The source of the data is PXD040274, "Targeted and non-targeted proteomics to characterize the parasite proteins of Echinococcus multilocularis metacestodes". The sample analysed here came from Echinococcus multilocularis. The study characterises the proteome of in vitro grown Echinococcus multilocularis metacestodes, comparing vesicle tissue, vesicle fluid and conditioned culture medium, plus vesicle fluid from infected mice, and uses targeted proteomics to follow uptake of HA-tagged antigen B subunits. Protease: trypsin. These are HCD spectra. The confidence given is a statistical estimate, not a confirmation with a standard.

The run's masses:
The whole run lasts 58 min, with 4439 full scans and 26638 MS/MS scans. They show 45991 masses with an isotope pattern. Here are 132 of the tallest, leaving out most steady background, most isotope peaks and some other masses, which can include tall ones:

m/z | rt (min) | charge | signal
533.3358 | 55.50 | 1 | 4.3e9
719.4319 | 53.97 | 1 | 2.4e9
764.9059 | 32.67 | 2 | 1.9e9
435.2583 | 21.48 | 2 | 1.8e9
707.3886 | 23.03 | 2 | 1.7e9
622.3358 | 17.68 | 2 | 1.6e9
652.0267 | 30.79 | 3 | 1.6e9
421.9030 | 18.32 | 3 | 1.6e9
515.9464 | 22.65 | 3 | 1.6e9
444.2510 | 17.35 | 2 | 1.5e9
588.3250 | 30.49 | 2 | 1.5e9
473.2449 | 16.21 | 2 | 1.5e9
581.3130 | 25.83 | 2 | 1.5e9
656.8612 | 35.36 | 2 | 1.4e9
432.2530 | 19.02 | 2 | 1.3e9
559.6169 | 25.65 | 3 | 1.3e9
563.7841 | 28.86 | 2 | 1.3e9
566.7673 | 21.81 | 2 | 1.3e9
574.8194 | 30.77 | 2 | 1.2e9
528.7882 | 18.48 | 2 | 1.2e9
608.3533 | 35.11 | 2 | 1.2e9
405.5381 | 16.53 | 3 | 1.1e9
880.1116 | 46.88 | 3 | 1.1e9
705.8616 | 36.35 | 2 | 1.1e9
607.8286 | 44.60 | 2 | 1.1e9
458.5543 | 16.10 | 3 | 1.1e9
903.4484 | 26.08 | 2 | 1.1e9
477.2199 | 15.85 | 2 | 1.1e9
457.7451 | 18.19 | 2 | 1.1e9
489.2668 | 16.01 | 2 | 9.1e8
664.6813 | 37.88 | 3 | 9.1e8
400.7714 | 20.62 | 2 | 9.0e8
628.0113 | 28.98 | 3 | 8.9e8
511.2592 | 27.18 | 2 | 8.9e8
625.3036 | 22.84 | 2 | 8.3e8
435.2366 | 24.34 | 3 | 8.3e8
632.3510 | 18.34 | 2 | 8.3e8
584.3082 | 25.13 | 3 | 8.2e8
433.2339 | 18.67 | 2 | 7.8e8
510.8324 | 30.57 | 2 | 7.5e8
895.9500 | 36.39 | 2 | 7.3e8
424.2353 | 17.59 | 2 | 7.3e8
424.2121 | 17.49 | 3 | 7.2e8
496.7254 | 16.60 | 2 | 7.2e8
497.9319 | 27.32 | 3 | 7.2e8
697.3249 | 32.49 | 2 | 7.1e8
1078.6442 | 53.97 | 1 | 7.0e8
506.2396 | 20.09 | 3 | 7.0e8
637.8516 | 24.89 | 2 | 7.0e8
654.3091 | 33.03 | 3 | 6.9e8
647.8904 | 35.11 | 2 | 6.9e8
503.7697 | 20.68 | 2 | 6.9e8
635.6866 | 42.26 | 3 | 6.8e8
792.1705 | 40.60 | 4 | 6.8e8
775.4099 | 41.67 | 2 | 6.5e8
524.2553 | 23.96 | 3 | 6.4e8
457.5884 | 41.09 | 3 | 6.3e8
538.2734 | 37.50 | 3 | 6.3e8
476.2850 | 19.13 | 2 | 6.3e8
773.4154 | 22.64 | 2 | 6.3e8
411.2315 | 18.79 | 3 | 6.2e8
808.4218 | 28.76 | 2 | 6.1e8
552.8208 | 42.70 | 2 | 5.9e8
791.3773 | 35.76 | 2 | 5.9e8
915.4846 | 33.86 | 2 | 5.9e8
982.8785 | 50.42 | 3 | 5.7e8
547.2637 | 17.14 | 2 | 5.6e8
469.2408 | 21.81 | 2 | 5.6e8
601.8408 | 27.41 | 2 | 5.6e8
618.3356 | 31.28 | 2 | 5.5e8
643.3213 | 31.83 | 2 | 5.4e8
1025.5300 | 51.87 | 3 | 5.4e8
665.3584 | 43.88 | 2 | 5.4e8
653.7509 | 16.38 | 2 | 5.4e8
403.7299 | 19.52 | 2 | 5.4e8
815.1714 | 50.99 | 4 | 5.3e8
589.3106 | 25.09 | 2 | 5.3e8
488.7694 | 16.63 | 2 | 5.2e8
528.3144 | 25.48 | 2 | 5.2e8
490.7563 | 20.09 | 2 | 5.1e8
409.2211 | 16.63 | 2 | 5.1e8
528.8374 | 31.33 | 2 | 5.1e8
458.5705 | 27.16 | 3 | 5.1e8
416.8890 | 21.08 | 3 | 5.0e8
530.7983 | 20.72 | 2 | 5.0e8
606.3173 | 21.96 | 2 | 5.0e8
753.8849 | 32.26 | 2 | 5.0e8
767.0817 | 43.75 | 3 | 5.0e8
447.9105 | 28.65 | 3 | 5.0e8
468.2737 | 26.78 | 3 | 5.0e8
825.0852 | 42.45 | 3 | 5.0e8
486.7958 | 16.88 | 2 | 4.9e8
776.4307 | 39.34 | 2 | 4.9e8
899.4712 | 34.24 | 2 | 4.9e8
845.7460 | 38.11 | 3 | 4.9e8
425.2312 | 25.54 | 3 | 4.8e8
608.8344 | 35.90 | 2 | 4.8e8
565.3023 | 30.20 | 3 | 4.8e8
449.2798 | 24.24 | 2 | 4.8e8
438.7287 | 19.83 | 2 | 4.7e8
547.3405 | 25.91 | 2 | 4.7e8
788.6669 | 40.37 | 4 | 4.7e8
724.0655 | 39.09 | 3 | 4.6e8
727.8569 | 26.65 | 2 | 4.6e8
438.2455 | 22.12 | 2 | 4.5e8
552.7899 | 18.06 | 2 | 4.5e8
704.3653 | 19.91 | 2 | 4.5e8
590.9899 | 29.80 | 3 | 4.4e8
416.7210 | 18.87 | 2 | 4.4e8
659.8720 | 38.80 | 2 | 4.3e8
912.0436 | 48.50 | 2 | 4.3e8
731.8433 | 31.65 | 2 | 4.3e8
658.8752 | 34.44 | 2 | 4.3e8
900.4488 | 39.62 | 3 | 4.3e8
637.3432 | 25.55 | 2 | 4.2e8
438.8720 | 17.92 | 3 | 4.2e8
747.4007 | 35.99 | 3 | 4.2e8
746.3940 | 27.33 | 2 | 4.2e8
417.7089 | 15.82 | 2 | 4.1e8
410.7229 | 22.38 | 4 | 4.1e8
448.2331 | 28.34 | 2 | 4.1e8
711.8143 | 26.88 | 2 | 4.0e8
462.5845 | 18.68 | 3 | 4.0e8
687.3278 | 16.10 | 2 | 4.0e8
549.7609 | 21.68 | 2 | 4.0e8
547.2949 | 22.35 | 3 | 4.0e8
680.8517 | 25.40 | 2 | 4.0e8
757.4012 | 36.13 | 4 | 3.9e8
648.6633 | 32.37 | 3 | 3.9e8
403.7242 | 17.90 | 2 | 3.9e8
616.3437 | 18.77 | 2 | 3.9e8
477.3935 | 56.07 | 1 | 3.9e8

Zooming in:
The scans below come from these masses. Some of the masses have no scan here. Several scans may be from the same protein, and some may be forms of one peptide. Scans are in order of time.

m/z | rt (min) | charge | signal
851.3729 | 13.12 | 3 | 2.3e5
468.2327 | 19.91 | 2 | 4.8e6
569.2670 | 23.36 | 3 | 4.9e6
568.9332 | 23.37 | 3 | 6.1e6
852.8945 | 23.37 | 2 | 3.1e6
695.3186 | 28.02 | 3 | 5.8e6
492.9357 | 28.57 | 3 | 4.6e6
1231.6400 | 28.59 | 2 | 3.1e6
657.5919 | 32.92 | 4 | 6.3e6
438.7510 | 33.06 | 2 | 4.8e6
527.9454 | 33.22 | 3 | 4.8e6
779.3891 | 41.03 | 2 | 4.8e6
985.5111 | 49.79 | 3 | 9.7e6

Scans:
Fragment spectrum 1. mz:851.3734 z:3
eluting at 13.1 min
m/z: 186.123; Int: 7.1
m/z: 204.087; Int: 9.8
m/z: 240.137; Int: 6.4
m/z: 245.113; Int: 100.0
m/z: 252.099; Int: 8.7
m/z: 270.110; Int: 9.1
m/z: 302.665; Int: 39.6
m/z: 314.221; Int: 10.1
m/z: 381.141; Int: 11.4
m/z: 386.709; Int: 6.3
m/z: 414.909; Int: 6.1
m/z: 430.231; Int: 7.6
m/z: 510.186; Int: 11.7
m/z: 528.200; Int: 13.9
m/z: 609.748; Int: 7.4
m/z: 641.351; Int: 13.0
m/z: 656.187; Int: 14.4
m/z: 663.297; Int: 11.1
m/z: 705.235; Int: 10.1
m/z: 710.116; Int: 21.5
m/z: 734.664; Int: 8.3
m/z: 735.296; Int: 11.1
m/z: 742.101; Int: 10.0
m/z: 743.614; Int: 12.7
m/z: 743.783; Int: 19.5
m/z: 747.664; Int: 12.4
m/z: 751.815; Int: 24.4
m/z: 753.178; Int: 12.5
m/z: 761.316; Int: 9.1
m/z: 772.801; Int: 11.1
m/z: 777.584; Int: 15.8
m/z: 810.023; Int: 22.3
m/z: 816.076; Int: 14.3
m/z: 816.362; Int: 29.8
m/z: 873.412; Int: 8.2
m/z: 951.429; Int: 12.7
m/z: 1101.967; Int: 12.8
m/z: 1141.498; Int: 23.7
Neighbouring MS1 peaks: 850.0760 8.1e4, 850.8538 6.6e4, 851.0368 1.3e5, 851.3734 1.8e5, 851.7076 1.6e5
Potential peptides: unidentified

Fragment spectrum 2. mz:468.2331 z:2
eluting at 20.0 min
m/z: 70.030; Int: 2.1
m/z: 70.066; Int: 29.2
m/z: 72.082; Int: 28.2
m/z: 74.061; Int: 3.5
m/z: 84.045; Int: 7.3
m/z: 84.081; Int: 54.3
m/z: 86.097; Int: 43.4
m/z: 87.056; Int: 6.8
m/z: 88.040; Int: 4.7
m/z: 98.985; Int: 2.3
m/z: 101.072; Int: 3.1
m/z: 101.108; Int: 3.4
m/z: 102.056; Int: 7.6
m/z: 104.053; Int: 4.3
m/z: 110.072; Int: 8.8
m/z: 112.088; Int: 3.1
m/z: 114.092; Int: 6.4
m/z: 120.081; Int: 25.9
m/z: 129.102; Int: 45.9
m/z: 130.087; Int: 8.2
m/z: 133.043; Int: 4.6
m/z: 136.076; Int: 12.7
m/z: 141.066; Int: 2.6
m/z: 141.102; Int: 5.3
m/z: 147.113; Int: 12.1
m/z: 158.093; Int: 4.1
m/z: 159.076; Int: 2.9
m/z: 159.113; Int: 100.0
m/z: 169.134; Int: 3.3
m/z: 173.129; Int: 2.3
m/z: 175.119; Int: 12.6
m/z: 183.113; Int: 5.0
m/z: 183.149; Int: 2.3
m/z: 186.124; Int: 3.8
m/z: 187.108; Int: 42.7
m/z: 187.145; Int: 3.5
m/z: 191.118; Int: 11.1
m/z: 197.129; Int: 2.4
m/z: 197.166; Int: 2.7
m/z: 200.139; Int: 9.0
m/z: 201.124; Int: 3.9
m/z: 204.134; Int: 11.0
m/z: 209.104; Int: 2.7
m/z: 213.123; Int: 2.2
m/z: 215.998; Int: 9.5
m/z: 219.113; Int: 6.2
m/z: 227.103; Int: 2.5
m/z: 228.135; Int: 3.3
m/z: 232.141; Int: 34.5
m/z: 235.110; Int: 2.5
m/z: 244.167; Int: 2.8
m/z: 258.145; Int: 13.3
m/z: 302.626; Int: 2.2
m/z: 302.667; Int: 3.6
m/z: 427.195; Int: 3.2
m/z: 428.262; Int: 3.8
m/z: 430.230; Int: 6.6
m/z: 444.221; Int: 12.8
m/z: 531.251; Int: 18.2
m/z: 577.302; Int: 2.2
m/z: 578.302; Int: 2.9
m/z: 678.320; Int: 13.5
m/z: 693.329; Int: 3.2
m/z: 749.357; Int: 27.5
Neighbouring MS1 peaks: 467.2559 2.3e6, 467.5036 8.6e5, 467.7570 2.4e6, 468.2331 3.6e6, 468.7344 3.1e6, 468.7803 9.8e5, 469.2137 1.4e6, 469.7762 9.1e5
Potential peptides:
1. SVAFSPDGR - near certain
Fragment assignments:
175.119 y1
232.141 y2
444.221 y4
531.251 y5
678.320 y6
749.357 y7
187.108 b2
258.145 b3
158.093 y1-NH3
427.195 y4-NH3
159.113 a2
191.118 int AF-CO
219.113 int AF
235.110 int FS
70.066 imm(P)
72.082 imm(V)
88.040 imm(D)
112.088 imm(R-NH3)
120.081 imm(F)

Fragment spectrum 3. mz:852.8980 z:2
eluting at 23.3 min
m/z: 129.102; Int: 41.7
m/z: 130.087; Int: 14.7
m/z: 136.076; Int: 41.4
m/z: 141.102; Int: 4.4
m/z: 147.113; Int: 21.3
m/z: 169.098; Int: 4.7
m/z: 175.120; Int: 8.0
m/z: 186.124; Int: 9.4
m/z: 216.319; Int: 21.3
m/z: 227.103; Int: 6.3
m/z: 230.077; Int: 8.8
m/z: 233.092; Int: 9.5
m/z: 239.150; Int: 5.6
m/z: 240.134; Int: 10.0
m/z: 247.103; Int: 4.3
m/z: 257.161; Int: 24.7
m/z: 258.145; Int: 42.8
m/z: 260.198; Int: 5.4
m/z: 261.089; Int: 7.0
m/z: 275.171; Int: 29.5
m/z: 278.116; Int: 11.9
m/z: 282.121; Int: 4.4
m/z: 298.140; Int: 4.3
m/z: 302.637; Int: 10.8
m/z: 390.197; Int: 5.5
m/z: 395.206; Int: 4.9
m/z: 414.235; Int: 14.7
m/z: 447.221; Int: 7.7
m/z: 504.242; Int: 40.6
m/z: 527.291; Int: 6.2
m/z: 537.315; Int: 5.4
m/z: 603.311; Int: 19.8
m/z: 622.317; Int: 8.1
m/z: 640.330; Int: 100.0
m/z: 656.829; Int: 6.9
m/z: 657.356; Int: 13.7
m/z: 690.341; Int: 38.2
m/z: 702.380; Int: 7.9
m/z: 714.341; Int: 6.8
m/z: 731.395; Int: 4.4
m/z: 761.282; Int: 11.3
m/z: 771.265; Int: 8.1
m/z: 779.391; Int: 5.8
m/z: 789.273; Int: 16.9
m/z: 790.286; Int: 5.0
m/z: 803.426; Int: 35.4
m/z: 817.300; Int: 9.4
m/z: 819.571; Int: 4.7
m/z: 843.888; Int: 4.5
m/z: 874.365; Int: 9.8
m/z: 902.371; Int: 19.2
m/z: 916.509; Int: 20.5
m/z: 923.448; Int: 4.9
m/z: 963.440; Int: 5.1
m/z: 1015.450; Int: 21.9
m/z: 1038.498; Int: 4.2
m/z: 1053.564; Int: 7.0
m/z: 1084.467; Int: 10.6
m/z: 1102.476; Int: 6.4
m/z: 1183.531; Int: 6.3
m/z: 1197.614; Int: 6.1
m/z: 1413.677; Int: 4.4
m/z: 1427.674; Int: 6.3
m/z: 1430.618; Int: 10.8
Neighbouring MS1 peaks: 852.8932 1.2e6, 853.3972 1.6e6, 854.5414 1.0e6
Potential peptides:
1. YNDDGSHLLSVGGDQK - near certain
Fragment assignments:
147.113 y1
275.171 y2
390.197 y3
447.221 y4
504.242 y5
603.311 y6
690.341 y7
803.426 y8
916.509 y9
1053.564 y10
527.291 y10^2
1197.614 y12
656.829 y13^2
1427.674 y14
714.341 y14^2
278.116 b2
789.273 b7
902.371 b8
1015.450 b9
1102.476 b10
1430.618 b14
129.102 y1-H2O
130.087 y1-NH3
257.161 y2-H2O
258.145 y2-NH3
261.089 b2-NH3
771.265 b7-H2O
1084.467 b10-H2O
1183.531 b11-H2O
761.282 a7
874.365 a8
843.888 prec-H2O^2
230.077 int ND
282.121 int GSH
395.206 int GSHL
136.076 imm(Y)

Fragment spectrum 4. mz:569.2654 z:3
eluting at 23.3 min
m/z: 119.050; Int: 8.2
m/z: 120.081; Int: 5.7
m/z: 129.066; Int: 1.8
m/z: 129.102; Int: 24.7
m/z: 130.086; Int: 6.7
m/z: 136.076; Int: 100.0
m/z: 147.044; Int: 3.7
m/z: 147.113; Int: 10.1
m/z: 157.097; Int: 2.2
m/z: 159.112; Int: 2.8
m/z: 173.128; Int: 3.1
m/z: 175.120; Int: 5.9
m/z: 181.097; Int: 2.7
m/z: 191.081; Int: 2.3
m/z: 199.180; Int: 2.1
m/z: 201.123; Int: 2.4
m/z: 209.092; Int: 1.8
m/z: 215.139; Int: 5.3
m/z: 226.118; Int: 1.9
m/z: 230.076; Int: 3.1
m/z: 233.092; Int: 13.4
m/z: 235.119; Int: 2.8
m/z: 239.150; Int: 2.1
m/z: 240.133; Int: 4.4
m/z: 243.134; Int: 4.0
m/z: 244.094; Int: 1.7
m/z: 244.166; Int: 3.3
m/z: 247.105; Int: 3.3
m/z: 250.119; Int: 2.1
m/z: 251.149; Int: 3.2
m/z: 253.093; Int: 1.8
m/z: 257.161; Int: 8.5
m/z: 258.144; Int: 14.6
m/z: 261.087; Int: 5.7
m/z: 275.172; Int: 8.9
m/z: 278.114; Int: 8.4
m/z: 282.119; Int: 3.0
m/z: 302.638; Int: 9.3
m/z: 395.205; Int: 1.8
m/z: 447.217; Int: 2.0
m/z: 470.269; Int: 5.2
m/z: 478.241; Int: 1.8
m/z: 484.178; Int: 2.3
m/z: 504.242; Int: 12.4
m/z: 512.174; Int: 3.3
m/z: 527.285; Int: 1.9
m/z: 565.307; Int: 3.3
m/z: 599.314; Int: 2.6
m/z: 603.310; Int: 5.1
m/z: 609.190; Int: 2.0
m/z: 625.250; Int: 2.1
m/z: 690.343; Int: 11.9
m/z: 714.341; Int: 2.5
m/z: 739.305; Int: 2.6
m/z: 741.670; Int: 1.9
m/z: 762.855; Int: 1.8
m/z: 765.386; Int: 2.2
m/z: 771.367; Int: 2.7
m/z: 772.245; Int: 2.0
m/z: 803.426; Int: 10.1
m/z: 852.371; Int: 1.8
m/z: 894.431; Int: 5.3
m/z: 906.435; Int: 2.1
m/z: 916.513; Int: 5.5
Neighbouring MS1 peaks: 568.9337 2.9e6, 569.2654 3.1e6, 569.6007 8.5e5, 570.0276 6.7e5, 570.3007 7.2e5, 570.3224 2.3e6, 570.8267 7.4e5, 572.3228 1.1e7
Potential peptides:
1. YNDDGSHLLSVGGDQK picked at isotope +1 - near certain
Fragment assignments:
147.113 y1
275.172 y2
447.217 y4
504.242 y5
603.310 y6
690.343 y7
803.426 y8
916.513 y9
527.285 y10^2
599.314 y12^2
714.341 y14^2
771.367 y15^2
278.114 b2
129.102 y1-H2O
130.086 y1-NH3
257.161 y2-H2O
258.144 y2-NH3
762.855 y15-NH3^2
261.087 b2-NH3
250.119 a2
157.097 int VG
173.128 int LS-CO
201.123 int LS
230.076 int ND
244.094 int DQ
251.149 int HL
282.119 int GSH
395.205 int GSHL
136.076 imm(Y)

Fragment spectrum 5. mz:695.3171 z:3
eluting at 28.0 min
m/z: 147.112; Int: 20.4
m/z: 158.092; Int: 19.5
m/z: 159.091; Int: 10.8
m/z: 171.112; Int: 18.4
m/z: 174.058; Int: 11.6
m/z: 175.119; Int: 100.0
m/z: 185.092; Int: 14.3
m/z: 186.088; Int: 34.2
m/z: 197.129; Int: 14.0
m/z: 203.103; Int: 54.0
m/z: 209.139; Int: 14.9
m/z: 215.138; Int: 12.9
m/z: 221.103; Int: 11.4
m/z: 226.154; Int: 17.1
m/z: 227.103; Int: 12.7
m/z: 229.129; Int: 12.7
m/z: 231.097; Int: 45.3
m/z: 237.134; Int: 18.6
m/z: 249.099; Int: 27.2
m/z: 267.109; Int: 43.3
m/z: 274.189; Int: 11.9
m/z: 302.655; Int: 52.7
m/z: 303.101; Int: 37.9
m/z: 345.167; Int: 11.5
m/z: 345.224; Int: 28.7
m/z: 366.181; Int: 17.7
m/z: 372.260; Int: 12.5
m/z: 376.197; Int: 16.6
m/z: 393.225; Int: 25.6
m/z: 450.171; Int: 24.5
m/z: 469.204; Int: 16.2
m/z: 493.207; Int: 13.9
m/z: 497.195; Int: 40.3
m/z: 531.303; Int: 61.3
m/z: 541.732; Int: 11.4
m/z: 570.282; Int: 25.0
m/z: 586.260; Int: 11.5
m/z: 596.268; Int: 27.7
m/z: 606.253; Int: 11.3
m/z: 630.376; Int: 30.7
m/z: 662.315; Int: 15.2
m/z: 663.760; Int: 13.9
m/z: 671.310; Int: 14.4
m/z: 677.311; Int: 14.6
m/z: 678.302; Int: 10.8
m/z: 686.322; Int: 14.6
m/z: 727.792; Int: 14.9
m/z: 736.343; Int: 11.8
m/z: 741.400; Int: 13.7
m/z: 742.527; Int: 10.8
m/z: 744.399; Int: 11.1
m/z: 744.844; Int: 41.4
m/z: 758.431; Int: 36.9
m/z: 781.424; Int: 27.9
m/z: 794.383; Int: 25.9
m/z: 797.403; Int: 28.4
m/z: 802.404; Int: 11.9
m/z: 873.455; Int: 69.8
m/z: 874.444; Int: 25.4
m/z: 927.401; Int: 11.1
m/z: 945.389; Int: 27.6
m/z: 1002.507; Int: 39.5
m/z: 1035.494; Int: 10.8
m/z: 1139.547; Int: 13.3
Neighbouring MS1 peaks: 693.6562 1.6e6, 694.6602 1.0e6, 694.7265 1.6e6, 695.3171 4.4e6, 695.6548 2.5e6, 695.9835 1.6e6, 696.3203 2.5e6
Potential peptides:
1. TEEHVFSDHEDQVWAVR - very likely
Fragment assignments:
175.119 y1
274.189 y2
345.224 y3
531.303 y4
630.376 y5
758.431 y6
873.455 y7
1002.507 y8
1139.547 y9
570.282 y9^2
671.310 y11^2
744.844 y12^2
794.383 y13^2
231.097 b2
497.195 b4
249.099 b4^2
596.268 b5
945.389 b8
541.732 b9^2
606.253 b10^2
663.760 b11^2
727.792 b12^2
158.092 y1-NH3
741.400 y6-NH3
662.315 y11-H2O^2
736.343 y12-NH3^2
203.103 a2
469.204 a4
171.112 int AV
209.139 int HV-CO
237.134 int HV
267.109 int EH
159.091 imm(W)

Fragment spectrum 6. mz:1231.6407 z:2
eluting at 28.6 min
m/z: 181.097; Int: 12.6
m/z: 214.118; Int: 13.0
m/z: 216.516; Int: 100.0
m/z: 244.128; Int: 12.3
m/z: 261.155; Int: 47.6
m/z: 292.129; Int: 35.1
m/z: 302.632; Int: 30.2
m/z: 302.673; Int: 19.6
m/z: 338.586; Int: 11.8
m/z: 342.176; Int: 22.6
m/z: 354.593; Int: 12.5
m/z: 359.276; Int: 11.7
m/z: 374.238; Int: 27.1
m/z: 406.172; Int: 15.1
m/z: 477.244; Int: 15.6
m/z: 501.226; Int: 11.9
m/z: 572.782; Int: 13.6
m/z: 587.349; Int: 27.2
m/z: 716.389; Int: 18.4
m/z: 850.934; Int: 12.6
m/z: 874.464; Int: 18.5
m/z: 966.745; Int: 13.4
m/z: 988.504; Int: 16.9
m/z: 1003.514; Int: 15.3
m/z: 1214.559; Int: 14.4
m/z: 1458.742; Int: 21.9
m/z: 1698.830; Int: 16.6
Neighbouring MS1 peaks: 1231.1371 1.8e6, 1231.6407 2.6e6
Potential peptides: not identified

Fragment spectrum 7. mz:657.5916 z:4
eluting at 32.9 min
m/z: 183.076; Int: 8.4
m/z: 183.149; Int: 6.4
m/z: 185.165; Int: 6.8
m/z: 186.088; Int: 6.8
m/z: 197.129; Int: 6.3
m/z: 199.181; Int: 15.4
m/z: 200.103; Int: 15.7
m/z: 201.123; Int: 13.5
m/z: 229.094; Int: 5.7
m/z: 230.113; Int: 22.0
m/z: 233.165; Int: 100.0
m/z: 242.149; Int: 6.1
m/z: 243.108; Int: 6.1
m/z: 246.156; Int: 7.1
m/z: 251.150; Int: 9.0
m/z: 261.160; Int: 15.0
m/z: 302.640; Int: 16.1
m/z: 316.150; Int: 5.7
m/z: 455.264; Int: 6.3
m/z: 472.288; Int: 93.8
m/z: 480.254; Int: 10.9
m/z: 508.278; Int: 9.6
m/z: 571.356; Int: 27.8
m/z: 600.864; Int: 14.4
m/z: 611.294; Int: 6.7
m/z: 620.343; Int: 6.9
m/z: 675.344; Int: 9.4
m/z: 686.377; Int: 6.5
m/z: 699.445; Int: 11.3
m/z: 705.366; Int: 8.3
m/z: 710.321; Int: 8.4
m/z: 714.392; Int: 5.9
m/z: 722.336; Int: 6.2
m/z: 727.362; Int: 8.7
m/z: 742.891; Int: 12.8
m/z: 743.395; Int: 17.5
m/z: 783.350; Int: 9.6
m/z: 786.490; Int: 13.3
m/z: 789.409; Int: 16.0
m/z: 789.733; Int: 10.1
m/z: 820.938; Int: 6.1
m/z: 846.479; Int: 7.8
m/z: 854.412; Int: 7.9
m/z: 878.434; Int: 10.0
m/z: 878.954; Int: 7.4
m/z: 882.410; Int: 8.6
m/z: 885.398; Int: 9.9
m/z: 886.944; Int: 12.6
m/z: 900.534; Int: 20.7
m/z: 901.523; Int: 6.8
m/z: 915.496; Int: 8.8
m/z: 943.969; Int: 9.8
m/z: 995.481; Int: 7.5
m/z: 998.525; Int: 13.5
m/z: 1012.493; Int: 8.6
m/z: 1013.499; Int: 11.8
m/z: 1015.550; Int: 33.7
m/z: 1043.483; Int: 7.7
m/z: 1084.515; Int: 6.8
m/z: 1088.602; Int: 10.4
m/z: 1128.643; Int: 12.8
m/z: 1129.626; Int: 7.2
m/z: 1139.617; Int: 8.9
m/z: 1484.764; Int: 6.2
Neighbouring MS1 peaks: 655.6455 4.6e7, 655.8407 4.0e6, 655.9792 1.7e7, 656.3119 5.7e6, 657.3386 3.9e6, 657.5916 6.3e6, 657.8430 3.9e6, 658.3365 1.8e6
Potential peptides:
1. FITQIHMDGVGGGGQIDNSKVPSLR picked at isotope +1 - near certain
Fragment assignments:
472.288 y4
571.356 y5
699.445 y6
786.490 y7
900.534 y8
1015.550 y9
508.278 y9^2
1128.643 y10
714.392 y14^2
1484.764 y15
742.891 y15^2
820.938 y17^2
943.969 y19^2
1012.493 y20^2
675.344 y20^3
789.409 y23^3
261.160 b2
1043.483 b9
455.264 y4-NH3
998.525 y9-NH3
620.343 y11-NH3^2
705.366 y14-H2O^2
854.412 b7-NH3
233.165 a2
186.088 int GQ
197.129 int VP
201.123 int SL
229.094 int GGGG
230.113 int TQ
242.149 int QI
243.108 int GGQ
251.150 int IH
480.254 int TQIH
743.395 y15^2 M+1

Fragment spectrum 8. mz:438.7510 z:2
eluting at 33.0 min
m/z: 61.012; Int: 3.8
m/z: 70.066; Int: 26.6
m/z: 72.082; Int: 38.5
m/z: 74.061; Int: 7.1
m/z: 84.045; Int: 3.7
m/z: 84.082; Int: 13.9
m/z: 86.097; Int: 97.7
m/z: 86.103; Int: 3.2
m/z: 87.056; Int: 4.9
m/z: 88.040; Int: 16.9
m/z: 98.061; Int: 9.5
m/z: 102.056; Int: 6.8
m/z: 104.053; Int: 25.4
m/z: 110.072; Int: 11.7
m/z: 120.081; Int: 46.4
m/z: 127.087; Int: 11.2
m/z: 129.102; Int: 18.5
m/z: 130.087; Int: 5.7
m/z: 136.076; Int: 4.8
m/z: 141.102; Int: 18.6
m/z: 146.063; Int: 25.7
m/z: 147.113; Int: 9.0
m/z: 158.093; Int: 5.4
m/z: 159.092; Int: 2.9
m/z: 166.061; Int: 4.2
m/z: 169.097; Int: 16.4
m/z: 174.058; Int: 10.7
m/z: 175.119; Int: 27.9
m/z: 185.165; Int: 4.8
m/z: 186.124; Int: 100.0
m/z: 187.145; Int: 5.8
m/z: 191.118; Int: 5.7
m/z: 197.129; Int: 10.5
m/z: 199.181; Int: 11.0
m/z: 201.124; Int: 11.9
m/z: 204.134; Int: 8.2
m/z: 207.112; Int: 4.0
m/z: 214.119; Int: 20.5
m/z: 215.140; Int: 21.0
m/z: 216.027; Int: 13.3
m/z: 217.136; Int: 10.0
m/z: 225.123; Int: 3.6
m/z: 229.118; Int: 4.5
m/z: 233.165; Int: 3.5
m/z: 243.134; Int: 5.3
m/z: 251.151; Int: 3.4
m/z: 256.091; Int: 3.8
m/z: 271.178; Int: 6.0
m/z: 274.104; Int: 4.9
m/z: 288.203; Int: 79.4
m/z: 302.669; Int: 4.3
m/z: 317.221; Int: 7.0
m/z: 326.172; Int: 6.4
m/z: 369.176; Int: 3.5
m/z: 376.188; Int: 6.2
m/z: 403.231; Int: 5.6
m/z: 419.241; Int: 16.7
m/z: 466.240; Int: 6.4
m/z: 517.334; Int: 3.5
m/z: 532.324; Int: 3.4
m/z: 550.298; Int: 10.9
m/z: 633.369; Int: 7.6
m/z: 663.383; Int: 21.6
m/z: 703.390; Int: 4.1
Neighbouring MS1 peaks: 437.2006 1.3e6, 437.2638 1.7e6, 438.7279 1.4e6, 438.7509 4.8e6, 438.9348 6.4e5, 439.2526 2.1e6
Potential peptides:
1. NVLFDLR - near certain
Fragment assignments:
175.119 y1
288.203 y2
403.231 y3
550.298 y4
663.383 y5
214.119 b2
158.093 y1-NH3
271.178 y2-NH3
87.056 a1
186.124 a2
201.124 int DL-CO
229.118 int DL
376.188 int LFD
72.082 imm(V)
86.097 imm(L/I)
88.040 imm(D)
120.081 imm(F)

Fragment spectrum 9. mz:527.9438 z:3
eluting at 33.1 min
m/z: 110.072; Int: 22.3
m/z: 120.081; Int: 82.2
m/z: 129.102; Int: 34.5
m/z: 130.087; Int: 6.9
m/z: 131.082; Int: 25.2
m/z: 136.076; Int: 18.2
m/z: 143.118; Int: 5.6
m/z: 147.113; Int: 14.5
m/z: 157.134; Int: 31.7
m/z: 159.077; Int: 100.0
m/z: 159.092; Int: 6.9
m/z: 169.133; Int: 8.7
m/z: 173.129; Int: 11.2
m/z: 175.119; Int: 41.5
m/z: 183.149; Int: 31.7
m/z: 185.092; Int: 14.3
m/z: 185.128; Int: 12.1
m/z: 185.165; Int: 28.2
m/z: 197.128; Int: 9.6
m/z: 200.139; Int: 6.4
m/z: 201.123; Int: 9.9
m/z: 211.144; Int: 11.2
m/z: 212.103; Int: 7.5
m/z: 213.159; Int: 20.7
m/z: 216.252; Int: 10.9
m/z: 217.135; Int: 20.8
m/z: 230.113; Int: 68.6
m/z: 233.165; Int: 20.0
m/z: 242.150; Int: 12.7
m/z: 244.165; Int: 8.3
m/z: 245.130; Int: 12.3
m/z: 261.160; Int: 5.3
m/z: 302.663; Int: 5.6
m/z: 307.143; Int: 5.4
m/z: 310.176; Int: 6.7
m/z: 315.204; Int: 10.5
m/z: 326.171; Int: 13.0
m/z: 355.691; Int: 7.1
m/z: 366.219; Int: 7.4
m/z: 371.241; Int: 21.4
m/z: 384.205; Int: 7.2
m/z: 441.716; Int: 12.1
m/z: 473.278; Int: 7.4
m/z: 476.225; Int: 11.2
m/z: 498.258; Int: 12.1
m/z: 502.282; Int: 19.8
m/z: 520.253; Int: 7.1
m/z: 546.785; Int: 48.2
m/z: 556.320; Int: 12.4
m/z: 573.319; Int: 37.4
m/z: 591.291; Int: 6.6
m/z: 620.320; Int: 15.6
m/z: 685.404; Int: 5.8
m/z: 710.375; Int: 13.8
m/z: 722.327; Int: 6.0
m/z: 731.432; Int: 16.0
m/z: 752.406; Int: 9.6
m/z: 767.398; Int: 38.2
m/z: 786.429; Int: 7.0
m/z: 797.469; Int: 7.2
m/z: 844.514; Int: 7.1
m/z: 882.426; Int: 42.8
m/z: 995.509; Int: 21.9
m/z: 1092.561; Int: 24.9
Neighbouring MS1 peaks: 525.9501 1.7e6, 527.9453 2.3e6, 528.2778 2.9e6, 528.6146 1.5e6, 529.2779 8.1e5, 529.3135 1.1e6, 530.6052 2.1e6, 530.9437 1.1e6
Potential peptides:
1. TGAIFPLDGHAMPVR - near certain
Fragment assignments:
175.119 y1
371.241 y3
502.282 y4
573.319 y5
710.375 y6
355.691 y6^2
767.398 y7
384.205 y7^2
882.426 y8
441.716 y8^2
995.509 y9
498.258 y9^2
1092.561 y10
546.785 y10^2
620.320 y11^2
159.077 b2
230.113 b3
212.103 b3-H2O
131.082 a2
157.134 int AI-CO
169.133 int PV-CO
183.149 int PL-CO
185.128 int AI
197.128 int PV
211.144 int PL
217.135 int FP-CO
233.165 int IF-CO
242.150 int GAI
245.130 int FP
261.160 int IF
326.171 int PLD
520.253 int PLDGH
591.291 int PLDGHA
110.072 imm(H)
120.081 imm(F)

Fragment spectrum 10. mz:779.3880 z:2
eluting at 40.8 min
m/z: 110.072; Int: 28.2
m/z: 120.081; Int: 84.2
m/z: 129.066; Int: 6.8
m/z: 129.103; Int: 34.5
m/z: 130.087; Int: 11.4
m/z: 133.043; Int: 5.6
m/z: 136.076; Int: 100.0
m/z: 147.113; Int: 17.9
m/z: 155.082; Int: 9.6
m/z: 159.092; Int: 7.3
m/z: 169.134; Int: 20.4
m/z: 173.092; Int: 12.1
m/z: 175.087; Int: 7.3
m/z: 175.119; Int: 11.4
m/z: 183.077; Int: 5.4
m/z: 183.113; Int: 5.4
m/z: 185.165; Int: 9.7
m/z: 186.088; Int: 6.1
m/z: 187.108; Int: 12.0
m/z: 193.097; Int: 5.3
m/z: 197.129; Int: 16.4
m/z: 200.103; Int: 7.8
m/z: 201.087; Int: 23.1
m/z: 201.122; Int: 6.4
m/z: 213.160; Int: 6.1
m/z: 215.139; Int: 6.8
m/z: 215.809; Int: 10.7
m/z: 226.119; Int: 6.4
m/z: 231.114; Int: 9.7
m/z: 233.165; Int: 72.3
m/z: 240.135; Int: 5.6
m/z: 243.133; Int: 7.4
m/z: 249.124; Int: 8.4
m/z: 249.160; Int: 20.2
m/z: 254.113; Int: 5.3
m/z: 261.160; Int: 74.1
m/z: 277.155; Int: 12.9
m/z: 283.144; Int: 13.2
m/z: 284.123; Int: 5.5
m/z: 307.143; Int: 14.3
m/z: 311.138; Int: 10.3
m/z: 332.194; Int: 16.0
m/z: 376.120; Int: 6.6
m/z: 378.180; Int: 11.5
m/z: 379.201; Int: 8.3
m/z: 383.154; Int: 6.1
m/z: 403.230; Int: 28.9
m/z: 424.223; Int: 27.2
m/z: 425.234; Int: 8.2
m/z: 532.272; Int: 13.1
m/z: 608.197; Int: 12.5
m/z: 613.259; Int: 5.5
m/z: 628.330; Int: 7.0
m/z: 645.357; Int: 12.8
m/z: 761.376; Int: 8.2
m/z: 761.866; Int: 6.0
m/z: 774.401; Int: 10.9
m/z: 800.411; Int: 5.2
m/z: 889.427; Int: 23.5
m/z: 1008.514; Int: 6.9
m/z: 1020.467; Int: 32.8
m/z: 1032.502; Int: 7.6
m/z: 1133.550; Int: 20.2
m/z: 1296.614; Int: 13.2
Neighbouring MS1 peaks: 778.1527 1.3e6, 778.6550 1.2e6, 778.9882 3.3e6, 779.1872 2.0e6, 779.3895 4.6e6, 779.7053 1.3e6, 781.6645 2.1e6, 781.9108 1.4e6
Potential peptides:
1. IFYLMDELEAGQK picked at isotope +1 - near certain
Fragment assignments:
147.113 y1
332.194 y3
403.230 y4
532.272 y5
645.357 y6
774.401 y7
889.427 y8
1020.467 y9
1133.550 y10
1296.614 y11
261.160 b2
424.223 b3
129.103 y1-H2O
130.087 y1-NH3
628.330 y6-NH3
233.165 a2
129.066 int AG
173.092 int EA-CO
183.077 int EA-H2O
186.088 int GQ
201.087 int EA
215.139 int EL-CO
243.133 int EL
249.160 int YL-CO
277.155 int YL
283.144 int FY-CO
311.138 int FY
376.120 int MDE
120.081 imm(F)
136.076 imm(Y)

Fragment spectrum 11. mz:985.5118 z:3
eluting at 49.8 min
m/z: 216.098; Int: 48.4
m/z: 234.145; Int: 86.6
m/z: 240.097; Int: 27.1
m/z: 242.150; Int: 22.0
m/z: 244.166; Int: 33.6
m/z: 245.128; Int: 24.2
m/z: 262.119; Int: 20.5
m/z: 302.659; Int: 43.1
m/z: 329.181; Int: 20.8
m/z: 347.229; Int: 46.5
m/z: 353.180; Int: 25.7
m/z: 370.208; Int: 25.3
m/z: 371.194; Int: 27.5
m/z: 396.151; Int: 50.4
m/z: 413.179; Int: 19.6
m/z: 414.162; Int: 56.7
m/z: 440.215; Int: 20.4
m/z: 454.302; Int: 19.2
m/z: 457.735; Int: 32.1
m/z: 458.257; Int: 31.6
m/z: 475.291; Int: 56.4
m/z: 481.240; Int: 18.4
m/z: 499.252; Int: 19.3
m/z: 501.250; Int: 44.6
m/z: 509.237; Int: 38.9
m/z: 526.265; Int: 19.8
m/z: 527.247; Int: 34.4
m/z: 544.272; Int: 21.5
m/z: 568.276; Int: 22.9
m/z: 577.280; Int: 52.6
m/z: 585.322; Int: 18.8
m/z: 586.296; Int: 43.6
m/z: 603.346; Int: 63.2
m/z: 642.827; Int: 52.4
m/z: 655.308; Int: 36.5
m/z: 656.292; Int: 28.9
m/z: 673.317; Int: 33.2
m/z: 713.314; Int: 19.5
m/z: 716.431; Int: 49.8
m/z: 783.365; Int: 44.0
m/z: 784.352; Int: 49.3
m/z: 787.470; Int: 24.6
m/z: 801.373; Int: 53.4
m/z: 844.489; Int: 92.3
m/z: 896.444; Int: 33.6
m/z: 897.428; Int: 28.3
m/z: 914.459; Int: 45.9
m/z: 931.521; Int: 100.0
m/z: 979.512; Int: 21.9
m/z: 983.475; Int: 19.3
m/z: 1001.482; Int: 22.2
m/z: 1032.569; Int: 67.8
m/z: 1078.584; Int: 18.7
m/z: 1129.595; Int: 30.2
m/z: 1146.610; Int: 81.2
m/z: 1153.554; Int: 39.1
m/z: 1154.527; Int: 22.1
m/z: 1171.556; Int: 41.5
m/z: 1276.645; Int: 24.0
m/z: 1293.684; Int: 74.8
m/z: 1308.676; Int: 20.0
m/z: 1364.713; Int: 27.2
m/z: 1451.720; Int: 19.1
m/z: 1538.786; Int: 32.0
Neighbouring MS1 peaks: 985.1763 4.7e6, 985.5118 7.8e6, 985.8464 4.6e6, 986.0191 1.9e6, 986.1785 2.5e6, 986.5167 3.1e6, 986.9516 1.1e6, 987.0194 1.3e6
Potential peptides:
1. QSNTLEGALSSTILSSAFNTSGALQQLSK picked at isotope +1 - near certain
Fragment assignments:
234.145 y2
347.229 y3
475.291 y4
603.346 y5
716.431 y6
787.470 y7
844.489 y8
931.521 y9
1032.569 y10
1146.610 y11
1293.684 y12
1364.713 y13
1538.786 y15
216.098 b2
544.272 b5
673.317 b6
801.373 b8
914.459 b9
1001.482 b10
458.257 y4-NH3
1129.595 y11-NH3
1276.645 y12-NH3
413.179 b4-H2O
414.162 b4-NH3
526.265 b5-H2O
527.247 b5-NH3
655.308 b6-H2O
656.292 b6-NH3
713.314 b7-NH3
783.365 b8-H2O
784.352 b8-NH3
896.444 b9-H2O
897.428 b9-NH3
983.475 b10-H2O
1171.556 b12-H2O
242.150 int LQ
262.119 int FN
329.181 int NTL
370.208 int LQQ
371.194 int LEGA

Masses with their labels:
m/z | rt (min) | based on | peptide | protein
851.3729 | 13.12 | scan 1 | not assigned | -
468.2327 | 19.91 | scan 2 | SVAFSPDGR | WD repeat containing protein 61 (A0A087VYM8)
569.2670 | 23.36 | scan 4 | YNDDGSHLLSVGGDQK picked at isotope +1 | WD repeat containing protein 61 (A0A087VYM8)
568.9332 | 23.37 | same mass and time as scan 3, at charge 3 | YNDDGSHLLSVGGDQK | WD repeat containing protein 61 (A0A087VYM8)
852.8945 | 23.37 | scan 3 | YNDDGSHLLSVGGDQK | WD repeat containing protein 61 (A0A087VYM8)
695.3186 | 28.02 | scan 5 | TEEHVFSDHEDQVWAVR | WD repeat containing protein 61 (A0A087VYM8)
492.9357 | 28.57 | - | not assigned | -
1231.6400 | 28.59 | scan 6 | not assigned | -
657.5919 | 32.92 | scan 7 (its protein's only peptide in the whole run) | FITQIHMDGVGGGGQIDNSKVPSLR picked at isotope +1 | Ubiquitin conjugating enzyme (A0A068Y1V9) (rests on one peptide)
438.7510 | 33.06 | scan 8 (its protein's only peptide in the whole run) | NVLFDLR | Ubiquitin conjugating enzyme (A0A068Y1V9) (rests on one peptide)
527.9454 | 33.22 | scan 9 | TGAIFPLDGHAMPVR | WD repeat containing protein 61 (A0A087VYM8)
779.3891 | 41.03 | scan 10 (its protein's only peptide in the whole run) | IFYLMDELEAGQK picked at isotope +1 | Ubiquitin conjugating enzyme (A0A068Y1V9) (rests on one peptide)
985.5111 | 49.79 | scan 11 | QSNTLEGALSSTILSSAFNTSGALQQLSK picked at isotope +1 | Alpha adducin (A0A087VY88)

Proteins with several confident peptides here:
- Scans 2, 3, 4, 5 and 9: 4 peptides of WD repeat containing protein 61 (EmuJ_000121900, A0A087VYM8). These scans cover residues 181-204 and 267-299 of its 310 residues.
- Scans 7, 8 and 10: 3 peptides of Ubiquitin conjugating enzyme (A0A068Y1V9). These scans cover residues 10-22, 80-104 and 114-120 of its 140 residues.